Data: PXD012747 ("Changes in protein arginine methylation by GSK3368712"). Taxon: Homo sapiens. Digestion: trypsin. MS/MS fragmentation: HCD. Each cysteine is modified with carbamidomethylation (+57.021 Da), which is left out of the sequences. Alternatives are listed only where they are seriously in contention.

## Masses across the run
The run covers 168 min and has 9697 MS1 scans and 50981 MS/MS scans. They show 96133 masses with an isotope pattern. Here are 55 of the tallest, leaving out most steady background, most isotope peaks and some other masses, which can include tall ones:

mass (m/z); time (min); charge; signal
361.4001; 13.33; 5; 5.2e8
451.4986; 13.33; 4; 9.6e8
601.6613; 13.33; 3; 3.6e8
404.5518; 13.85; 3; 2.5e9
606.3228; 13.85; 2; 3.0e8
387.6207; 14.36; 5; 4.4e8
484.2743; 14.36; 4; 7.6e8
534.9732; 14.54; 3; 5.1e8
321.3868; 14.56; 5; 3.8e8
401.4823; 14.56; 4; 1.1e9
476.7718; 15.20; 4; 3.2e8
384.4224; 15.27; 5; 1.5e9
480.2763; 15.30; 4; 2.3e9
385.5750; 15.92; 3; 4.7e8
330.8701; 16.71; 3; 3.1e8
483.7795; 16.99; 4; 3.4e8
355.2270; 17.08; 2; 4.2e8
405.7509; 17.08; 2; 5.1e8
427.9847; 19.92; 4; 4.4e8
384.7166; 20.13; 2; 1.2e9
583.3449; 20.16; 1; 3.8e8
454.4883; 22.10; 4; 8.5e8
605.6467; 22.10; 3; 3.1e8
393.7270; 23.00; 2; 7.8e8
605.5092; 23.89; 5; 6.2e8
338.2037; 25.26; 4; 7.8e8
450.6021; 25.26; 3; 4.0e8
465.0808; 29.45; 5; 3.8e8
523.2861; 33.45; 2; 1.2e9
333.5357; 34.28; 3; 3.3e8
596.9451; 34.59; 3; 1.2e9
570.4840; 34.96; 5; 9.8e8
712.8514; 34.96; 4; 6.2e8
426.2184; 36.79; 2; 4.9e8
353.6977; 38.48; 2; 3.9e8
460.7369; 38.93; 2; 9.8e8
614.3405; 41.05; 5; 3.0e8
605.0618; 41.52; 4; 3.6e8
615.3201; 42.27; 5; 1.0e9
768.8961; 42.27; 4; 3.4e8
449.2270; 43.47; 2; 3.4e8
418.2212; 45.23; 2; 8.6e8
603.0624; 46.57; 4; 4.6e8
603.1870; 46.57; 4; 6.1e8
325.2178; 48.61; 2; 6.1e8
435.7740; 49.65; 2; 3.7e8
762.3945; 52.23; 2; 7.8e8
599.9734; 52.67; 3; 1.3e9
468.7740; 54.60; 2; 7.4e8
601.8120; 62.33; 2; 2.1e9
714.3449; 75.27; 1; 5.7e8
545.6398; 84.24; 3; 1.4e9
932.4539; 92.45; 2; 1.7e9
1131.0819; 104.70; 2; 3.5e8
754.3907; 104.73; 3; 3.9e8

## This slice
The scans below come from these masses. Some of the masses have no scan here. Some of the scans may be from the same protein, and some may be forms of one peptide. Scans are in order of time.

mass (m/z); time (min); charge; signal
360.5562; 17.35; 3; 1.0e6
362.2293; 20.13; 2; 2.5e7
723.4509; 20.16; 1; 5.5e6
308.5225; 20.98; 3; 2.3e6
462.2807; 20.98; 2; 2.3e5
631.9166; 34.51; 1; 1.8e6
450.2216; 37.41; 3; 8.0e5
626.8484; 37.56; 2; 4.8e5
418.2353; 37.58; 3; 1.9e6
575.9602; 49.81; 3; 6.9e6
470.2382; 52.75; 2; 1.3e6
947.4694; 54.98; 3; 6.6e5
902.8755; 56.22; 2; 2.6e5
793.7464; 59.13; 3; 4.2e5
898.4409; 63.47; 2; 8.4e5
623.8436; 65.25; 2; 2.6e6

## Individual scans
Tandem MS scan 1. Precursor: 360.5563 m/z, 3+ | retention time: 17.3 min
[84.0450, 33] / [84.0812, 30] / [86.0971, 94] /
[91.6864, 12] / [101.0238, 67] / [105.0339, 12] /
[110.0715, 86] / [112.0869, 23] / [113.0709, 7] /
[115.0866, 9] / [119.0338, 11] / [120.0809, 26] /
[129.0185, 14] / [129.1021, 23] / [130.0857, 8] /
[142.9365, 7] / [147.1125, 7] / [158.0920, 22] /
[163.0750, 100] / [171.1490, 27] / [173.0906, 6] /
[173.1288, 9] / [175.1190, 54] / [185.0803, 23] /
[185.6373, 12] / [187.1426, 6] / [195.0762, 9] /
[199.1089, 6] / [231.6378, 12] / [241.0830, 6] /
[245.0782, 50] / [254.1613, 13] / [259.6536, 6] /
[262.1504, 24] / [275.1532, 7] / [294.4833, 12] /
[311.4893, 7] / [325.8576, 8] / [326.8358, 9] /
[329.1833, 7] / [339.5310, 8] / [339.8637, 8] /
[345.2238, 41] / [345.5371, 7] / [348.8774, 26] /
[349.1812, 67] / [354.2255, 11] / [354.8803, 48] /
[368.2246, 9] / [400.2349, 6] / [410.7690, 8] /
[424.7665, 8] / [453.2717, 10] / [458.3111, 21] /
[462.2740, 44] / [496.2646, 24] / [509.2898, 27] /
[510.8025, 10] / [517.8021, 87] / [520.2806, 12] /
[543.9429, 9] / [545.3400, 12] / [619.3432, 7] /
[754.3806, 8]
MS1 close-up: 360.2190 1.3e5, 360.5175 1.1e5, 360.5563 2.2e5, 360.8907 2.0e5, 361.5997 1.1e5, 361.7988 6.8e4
Peak labels:
175.1190	y1 +R
345.2238	y3 +LG
458.3111	y4 +L
545.3400	y5 +S
462.2740	y8^2 +R[Dimethyl]GH
368.2246	b6^2
424.7665	b7^2 +L
453.2717	b8^2 +G
158.0920	y1-NH3
259.6536	b4-NH3^2
354.8803	precursor-NH3^3
86.0971	Imm-L/I
110.0715	Imm-H
112.0869	Imm-R-NH3
Potential peptides:
1. RR[Dimethyl]GHSLLGR	uncertain, 60%
2. R[Dimethyl]RGHSLLGR	outside chance, 30%
Source protein: Isoform 2 of F-box only protein 44 (FBXO44, Q9H4M3-2)

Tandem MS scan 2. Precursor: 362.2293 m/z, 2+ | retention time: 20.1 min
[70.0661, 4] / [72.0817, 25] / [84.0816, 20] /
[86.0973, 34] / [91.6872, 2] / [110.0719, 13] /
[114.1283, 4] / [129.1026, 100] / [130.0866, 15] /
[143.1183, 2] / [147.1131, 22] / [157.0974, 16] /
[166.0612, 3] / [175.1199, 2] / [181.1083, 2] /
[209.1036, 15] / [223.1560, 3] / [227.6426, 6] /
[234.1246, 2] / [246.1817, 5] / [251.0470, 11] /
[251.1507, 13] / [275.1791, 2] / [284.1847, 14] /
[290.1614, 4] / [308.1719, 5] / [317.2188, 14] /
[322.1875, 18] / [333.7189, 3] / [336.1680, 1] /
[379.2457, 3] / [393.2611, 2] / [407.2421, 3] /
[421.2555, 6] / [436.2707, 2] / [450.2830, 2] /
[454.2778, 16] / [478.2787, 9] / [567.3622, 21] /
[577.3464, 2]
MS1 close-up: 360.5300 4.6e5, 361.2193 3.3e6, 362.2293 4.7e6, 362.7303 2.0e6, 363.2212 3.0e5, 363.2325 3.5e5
Peak labels:
147.1131	y1 +K
246.1817	y2 +V
317.2188	y3 +A
454.2778	y4 +H
227.6426	y4^2
567.3622	y5 +L
284.1847	y5^2
333.7189	y6^2 +V
157.0974	b2 +GV
407.2421	b4 +LH
478.2787	b5 +A
577.3464	b6 +V
130.0866	y1-NH3
436.2707	y4-H2O
129.1026	a2
379.2457	a4
450.2830	a5
181.1083	internal HA-CO
209.1036	internal HA
223.1560	internal LH-CO
251.1507	internal LH
308.1719	internal HAV
322.1875	internal LHA
421.2555	internal VLHA
72.0817	Imm-V
84.0816	Imm-K-NH3
86.0973	Imm-L/I
110.0719	Imm-H
Potential peptides:
1. GVLHAVK	secure, 99%
Source protein: Enolase 1 (ENO1, P00924, Saccharomyces cerevisiae), a common contaminant

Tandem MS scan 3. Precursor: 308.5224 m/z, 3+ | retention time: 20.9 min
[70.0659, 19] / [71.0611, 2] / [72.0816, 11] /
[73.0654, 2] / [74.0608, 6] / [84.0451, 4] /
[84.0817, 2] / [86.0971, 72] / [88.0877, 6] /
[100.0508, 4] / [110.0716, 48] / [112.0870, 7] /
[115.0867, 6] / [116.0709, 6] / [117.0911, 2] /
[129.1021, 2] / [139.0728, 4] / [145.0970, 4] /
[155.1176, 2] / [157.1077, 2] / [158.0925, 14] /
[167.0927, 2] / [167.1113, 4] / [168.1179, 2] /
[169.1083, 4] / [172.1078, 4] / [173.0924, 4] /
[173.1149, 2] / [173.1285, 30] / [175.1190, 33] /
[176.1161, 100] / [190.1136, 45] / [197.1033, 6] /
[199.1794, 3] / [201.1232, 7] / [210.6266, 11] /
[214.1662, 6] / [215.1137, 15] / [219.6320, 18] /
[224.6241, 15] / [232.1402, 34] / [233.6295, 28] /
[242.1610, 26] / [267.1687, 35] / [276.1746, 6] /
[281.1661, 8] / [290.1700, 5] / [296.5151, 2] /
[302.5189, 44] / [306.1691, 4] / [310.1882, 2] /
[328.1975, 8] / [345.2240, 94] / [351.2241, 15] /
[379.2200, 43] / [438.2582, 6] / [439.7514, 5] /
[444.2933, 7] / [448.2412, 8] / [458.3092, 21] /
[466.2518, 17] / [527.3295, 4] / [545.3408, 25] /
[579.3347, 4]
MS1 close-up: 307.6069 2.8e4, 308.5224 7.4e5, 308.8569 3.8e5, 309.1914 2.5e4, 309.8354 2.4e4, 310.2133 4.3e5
Peak labels:
175.1190	y1 +R
232.1402	y2 +G
345.2240	y3 +L
173.1149	y3^2
458.3092	y4 +L
545.3408	y5 +S
242.1610	b2 +R[Dimethyl]G
379.2200	b3 +H
190.1136	b3^2
466.2518	b4 +S
233.6295	b4^2
579.3347	b5 +L
290.1700	b5^2
157.1077	y1-H2O
158.0925	y1-NH3
215.1137	y2-NH3
328.1975	y3-NH3
527.3295	y5-H2O
448.2412	b4-H2O
224.6241	b4-H2O^2
281.1661	b5-H2O^2
214.1662	a2
351.2241	a3
438.2582	a4
302.5189	precursor-H2O^3
173.1285	internal SL-CO
201.1232	internal SL
86.0971	Imm-L/I
110.0716	Imm-H
112.0870	Imm-R-NH3
Potential peptides:
1. R[Dimethyl]GHSLLGR	probable, 85%
Source protein: Isoform 2 of F-box only protein 44 (FBXO44, Q9H4M3-2)

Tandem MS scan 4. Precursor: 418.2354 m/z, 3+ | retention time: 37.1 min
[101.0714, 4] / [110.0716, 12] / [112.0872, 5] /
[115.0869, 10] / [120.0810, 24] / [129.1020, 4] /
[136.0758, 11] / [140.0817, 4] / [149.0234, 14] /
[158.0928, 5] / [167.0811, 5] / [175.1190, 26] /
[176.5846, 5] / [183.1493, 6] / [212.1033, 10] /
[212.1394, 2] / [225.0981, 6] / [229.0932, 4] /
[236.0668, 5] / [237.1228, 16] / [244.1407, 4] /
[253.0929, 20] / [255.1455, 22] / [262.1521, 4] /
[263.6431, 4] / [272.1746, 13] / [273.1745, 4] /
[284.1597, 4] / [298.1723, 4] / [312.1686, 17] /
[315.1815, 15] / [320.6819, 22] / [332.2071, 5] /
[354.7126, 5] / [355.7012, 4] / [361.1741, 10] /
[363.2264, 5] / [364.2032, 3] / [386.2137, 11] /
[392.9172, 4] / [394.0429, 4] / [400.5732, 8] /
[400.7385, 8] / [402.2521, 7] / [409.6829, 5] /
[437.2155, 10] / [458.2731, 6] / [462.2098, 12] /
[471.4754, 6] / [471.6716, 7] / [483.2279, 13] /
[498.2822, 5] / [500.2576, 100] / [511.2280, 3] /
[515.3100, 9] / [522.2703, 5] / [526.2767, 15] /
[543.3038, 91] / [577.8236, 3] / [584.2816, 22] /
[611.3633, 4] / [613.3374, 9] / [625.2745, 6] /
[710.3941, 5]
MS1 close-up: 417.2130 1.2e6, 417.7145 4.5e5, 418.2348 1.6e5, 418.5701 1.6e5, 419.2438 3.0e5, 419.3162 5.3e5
Peak labels:
175.1190	y1 +R
272.1746	y2 +P
386.2137	y3 +N
500.2576	y4 +N
613.3374	y5 +L
710.3941	y6 +P
355.7012	y6^2
332.2071	b2 +FR[Dimethyl]
543.3038	b4 +PN
320.6819	b5^2 +P
158.0928	y1-NH3
255.1455	y2-NH3
483.2279	y4-NH3
315.1815	b2-NH3
526.2767	b4-NH3
263.6431	b4-NH3^2
312.1686	b5-NH3^2
515.3100	a4
212.1033	internal PN
229.0932	internal NN
112.0872	Imm-R-NH3
120.0810	Imm-F
Potential peptides:
1. FR[Dimethyl]PNPLNNPR	probable, 90%
Source protein: SURP and G-patch domain-containing protein 1 (SUGP1, Q8IWZ8)

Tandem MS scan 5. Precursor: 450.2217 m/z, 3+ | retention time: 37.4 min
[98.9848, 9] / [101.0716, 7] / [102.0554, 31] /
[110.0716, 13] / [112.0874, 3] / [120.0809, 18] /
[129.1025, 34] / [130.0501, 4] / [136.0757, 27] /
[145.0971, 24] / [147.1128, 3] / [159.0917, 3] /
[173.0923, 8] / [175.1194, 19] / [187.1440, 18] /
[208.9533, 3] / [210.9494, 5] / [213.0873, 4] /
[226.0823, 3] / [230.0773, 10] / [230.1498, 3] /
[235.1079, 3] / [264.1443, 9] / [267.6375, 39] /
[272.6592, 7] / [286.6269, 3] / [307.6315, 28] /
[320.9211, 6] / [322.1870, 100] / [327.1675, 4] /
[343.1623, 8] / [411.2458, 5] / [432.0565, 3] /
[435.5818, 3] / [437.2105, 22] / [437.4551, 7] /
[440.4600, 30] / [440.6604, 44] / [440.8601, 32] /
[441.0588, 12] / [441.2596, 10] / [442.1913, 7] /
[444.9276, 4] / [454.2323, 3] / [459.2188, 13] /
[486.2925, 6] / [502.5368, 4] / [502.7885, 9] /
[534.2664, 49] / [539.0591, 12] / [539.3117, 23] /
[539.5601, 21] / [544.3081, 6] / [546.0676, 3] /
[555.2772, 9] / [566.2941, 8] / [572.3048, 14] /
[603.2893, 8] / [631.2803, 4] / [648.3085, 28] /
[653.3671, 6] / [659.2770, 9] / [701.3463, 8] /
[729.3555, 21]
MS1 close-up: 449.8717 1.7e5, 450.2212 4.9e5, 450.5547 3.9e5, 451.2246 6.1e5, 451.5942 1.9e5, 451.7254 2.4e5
Peak labels:
175.1194	y1 +R
322.1870	y2 +F
437.2105	y3 +D
534.2664	y4 +P
267.6375	y4^2
648.3085	y5 +N
230.1498	b2 +TK
173.0923	b3^2 +D
459.2188	b4 +N
572.3048	b5 +L
701.3463	b6 +E
631.2803	y5-NH3
327.1675	b3-H2O
442.1913	b4-NH3
555.2772	b5-NH3
544.3081	a5
343.1623	internal DNL
454.2323	internal LENP
102.0554	Imm-E
112.0874	Imm-R-NH3
120.0809	Imm-F
Potential peptides:
1. TKDNLENPDFR	secure, 99%
Source protein: 1-phosphatidylinositol 4,5-bisphosphate phosphodiesterase gamma-2 (PLCG2, P16885)

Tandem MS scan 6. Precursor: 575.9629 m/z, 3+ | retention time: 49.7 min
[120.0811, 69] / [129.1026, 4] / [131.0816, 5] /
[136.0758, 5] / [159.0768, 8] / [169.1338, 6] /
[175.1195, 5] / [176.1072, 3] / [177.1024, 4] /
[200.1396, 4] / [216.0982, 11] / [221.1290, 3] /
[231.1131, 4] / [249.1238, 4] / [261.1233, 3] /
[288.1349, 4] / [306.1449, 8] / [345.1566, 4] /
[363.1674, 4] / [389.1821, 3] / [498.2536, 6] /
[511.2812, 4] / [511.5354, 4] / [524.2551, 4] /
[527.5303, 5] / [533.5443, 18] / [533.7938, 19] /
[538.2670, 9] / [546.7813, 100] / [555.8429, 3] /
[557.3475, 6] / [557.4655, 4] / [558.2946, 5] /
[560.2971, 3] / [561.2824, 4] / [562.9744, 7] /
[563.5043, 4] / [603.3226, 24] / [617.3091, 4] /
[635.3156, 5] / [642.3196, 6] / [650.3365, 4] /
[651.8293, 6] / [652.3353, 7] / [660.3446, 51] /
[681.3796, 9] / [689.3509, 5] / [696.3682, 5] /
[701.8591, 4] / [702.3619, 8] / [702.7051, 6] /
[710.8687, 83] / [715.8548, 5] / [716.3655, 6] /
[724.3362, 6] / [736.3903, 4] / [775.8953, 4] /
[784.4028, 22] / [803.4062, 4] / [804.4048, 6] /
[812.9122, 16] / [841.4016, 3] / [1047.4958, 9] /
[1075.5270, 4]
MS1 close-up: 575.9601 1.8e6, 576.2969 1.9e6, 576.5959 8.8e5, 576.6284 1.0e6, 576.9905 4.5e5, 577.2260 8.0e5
Peak labels:
175.1195	y1 +R
724.3362	y6
498.2536	y8^2 +SR[Dimethyl]
546.7813	y9^2 +P
603.3226	y10^2 +I
660.3446	y11^2 +N
710.8687	y12^2 +T
784.4028	y13^2 +F
812.9122	y14^2 +G
159.0768	b2 +TG
306.1449	b3 +F
1075.5270	y9-NH3
538.2670	y9-NH3^2
651.8293	y11-NH3^2
701.8591	y12-H2O^2
702.3619	y12-NH3^2
775.8953	y13-NH3^2
804.4048	y14-NH3^2
288.1349	b3-H2O
389.1821	b4-H2O
131.0816	a2
216.0982	internal TN
221.1290	internal FT-CO
231.1131	internal FT-H2O
249.1238	internal FT
345.1566	internal FTN-H2O
363.1674	internal FTN
120.0811	Imm-F
136.0758	Imm-Y
652.3353	y11-NH3^2 M+1
Potential peptides:
1. TGFTNIPSR[Dimethyl]YGTNNR	probable, 85%
Source protein: Zinc transporter 6 (SLC30A6, Q6NXT4)

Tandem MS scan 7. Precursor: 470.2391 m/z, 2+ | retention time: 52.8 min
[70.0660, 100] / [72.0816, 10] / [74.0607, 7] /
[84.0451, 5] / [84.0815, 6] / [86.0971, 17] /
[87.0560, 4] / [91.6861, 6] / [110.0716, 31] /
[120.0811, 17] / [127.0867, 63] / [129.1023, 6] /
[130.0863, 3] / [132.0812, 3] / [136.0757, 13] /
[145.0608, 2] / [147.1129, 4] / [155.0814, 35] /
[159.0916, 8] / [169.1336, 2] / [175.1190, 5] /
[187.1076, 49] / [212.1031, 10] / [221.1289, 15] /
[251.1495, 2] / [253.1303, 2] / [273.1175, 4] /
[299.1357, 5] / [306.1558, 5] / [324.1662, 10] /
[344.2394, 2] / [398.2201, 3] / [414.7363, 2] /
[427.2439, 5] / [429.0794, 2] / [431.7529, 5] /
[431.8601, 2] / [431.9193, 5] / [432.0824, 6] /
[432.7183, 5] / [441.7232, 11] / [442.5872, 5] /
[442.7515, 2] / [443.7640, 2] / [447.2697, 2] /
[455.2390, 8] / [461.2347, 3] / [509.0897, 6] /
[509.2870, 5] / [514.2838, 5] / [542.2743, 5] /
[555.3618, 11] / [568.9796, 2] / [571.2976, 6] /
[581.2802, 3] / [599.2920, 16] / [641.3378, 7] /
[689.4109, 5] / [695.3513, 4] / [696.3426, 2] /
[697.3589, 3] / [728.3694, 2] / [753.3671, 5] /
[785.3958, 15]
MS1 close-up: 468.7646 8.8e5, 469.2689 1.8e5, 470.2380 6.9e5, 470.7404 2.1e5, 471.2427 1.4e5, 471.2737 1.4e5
Peak labels:
187.1076	y2 +PA
324.1662	y3 +H
641.3378	y6 +GFL
728.3694	y7 +S
785.3958	y8 +G
441.7232	y9^2 +P
155.0814	b2 +GP
212.1031	b3 +G
299.1357	b4 +S
753.3671	b8
306.1558	y3-H2O
432.7183	y9-H2O^2
127.0867	a2
461.2347	precursor-H2O^2
145.0608	internal GS
251.1495	internal LH
398.2201	internal FLH
455.2390	internal GFLH
70.0660	Imm-P
86.0971	Imm-L/I
110.0716	Imm-H
120.0811	Imm-F
Potential peptides:
1. GPGSGFLHPA	secure, 98%
Source protein: CCR4-NOT transcription complex subunit 4 (CNOT4, O95628)

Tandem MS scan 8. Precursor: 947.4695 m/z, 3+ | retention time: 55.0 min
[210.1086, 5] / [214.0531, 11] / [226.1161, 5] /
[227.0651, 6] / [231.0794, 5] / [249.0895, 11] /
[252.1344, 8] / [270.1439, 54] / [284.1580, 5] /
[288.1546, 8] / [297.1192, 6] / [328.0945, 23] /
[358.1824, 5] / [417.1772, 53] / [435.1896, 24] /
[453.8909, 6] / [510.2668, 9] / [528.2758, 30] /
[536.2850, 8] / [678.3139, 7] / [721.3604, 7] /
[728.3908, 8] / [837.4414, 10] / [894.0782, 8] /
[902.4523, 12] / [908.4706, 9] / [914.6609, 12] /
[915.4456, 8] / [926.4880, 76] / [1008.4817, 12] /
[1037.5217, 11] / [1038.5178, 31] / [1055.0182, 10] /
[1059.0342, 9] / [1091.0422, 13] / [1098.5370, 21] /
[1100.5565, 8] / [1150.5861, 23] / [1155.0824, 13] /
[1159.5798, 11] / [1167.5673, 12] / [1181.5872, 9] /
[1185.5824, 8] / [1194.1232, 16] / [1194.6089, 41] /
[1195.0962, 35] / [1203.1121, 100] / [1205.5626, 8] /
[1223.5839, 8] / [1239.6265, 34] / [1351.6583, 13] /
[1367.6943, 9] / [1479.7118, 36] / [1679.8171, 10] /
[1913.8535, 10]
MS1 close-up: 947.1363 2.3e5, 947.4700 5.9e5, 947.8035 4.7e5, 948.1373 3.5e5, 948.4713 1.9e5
Peak labels:
528.2758	y5
728.3908	y7 +SL
926.4880	y9 +PT
1239.6265	y12 +GQQ
1367.6943	y13 +Q
1203.1121	y23^2
288.1546	b3 +VST
435.1896	b4 +M[Oxidation]
510.2668	y5-H2O
1037.5217	y10-NH3
270.1439	b3-H2O
417.1772	b4-H2O
1167.5673	b12-CH4SO
226.1161	internal QP
231.0794	internal TM[Oxidation]-H2O
249.0895	internal TM[Oxidation]
536.2850	internal PTSLH
1038.5178	y10-NH3 M+1
Potential peptides:
1. VSTM[Oxidation]PLSTSSHSLQQGQQPTSLHTTVA isolated at M+1	probable, 90%
Source protein: CCR4-NOT transcription complex subunit 4 (CNOT4, O95628)

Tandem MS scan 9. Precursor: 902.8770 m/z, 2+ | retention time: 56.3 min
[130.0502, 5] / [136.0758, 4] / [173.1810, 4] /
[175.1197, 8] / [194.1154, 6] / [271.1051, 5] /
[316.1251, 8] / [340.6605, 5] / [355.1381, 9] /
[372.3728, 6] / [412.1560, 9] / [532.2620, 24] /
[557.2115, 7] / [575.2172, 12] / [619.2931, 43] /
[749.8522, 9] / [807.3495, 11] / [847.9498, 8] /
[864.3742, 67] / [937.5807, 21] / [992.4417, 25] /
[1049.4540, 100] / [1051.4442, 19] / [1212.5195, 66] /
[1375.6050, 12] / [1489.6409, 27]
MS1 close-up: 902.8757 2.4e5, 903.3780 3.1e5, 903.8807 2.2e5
Peak labels:
175.1197	y1 +R
532.2620	y5
619.2931	y6 +S
807.3495	y8 +GM
864.3742	y9 +G
992.4417	y10 +Q
1049.4540	y11 +G
1212.5195	y12 +Y
1375.6050	y13 +Y
1489.6409	y15 +GG
316.1251	b5
355.1381	b6-H2O
412.1560	b7-H2O
575.2172	b8-H2O
136.0758	Imm-Y
Potential peptides:
1. GGGGSGGYYGQGGMSGGGWR	secure, 99%
Source protein: Heterogeneous nuclear ribonucleoprotein H3 (HNRNPH3, P31942)

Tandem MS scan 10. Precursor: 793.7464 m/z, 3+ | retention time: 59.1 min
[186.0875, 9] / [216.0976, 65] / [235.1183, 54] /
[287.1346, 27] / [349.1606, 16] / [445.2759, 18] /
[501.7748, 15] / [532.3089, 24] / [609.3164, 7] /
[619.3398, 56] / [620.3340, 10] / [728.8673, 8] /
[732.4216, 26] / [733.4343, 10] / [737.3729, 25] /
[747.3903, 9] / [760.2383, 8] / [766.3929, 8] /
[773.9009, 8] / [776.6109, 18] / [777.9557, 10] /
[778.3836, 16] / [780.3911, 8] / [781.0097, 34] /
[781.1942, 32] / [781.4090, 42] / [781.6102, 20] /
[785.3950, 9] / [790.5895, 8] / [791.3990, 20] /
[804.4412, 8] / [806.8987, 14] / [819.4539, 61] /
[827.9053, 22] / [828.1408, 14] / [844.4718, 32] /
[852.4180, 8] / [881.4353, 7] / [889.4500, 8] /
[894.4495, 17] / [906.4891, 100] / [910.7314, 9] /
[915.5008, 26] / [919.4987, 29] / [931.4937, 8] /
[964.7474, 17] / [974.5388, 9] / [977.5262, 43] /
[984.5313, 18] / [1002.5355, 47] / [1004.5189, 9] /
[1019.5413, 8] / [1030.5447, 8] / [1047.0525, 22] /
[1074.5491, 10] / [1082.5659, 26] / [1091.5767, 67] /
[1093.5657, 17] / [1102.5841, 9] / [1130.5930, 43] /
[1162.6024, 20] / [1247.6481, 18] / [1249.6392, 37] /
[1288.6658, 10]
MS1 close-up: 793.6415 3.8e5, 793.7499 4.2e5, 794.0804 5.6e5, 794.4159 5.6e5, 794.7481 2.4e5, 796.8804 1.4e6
Peak labels:
445.2759	y4
532.3089	y5 +S
619.3398	y6 +S
732.4216	y7 +L
819.4539	y8 +S
906.4891	y9 +S
977.5262	y10 +A
1091.5767	y11 +N
1162.6024	y12 +A
1249.6392	y13 +S
1047.0525	y20^2
1082.5659	y21^2 +A
216.0976	b2 +SQ
287.1346	b3 +A
889.4500	b8
1002.5355	b9 +L
501.7748	b9^2
1130.5930	b10 +Q
609.3164	b11^2 +S
1288.6658	b12 +A
737.3729	b14^2 +NA
1074.5491	y11-NH3
785.3950	b7-NH3
984.5313	b9-H2O
728.8673	b14-NH3^2
974.5388	a9
186.0875	internal AN
Potential peptides:
1. SQAPAR[Dimethyl]YSLQSANASSLSSGQLK	probable, 85%
Source protein: Activity-dependent neuroprotector homeobox protein (ADNP, Q9H2P0)

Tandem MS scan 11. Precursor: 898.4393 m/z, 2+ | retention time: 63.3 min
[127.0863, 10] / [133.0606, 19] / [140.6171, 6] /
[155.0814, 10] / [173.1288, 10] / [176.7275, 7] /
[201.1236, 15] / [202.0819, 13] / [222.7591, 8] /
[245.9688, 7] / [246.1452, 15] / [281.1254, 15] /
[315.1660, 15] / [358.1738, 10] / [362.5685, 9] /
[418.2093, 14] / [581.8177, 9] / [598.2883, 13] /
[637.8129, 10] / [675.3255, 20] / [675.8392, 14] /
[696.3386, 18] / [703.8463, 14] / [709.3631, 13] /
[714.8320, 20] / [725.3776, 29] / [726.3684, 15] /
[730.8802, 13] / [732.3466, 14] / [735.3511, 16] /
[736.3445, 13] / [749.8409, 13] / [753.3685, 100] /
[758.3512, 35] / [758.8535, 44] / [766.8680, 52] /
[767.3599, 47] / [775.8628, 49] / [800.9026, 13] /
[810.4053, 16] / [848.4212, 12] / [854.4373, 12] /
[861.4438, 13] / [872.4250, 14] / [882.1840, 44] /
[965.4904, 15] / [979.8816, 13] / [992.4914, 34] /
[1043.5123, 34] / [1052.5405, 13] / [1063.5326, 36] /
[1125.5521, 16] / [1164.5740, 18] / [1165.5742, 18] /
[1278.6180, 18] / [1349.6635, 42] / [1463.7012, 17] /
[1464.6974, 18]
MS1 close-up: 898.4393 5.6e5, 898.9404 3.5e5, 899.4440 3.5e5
Relative to scan 7, this peptide measures about 856.40 Da heavier. The peaks in common include that scan's b2 and b8. Shifted by that mass: that scan's y2 to 1043.5123 (y11 here).
Peak labels:
133.0606	y1 +N
246.1452	y2 +L
1043.5123	y11
155.0814	b2 +GP
753.3685	b8
992.4914	b11 +PAA
1063.5326	b12 +A
1164.5740	b13 +T
1278.6180	b14 +N
1349.6635	b15 +A
675.3255	b15^2
1463.7012	b16 +N
732.3466	b16^2
775.8628	b17^2 +S
315.1660	y3-H2O
281.1254	b4-H2O
598.2883	b7-H2O
735.3511	b8-H2O
766.8680	b17-H2O^2
767.3599	b17-NH3^2
127.0863	a2
173.1288	internal SL-CO
201.1236	internal SL
202.0819	internal NS
358.1738	internal AATN
1165.5742	b13 M+1
1464.6974	b16 M+1
Potential peptides:
1. GPGSGFLHPAAATNANSLN	secure, 99%
Source protein: CCR4-NOT transcription complex subunit 4 (CNOT4, O95628)

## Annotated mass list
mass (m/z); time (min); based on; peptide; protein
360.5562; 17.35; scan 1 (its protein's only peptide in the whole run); RR[Dimethyl]GHSLLGR (site uncertain); FBXO44 (rests on one peptide)
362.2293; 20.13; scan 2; GVLHAVK; ENO1 of Saccharomyces cerevisiae, a contaminant
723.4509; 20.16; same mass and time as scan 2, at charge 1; GVLHAVK; ENO1 of Saccharomyces cerevisiae, a contaminant
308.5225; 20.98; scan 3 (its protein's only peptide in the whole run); R[Dimethyl]GHSLLGR; FBXO44 (rests on one peptide)
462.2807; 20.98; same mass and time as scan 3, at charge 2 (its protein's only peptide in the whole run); R[Dimethyl]GHSLLGR; FBXO44 (rests on one peptide)
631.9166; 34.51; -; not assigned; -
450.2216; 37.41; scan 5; TKDNLENPDFR; PLCG2
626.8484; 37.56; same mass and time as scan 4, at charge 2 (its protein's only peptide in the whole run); FR[Dimethyl]PNPLNNPR; SUGP1 (rests on one peptide)
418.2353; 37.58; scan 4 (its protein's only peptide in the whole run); FR[Dimethyl]PNPLNNPR; SUGP1 (rests on one peptide)
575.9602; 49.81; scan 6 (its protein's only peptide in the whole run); TGFTNIPSR[Dimethyl]YGTNNR; SLC30A6 (rests on one peptide)
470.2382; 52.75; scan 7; GPGSGFLHPA; CNOT4
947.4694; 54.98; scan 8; VSTM[Oxidation]PLSTSSHSLQQGQQPTSLHTTVA isolated at M+1; CNOT4
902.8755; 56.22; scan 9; GGGGSGGYYGQGGMSGGGWR; HNRNPH3
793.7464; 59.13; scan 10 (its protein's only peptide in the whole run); SQAPAR[Dimethyl]YSLQSANASSLSSGQLK; ADNP (rests on one peptide)
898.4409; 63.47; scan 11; GPGSGFLHPAAATNANSLN; CNOT4
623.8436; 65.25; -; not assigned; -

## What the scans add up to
- Scans 1 and 3: 2 peptides of Isoform 2 of F-box only protein 44 (FBXO44, Q9H4M3-2). These scans cover residues 187-195 of its 224 residues.
- Scans 7, 8 and 11: 3 peptides of CCR4-NOT transcription complex subunit 4 (CNOT4, O95628). These scans cover residues 448-466 and 549-575 of its 575 residues.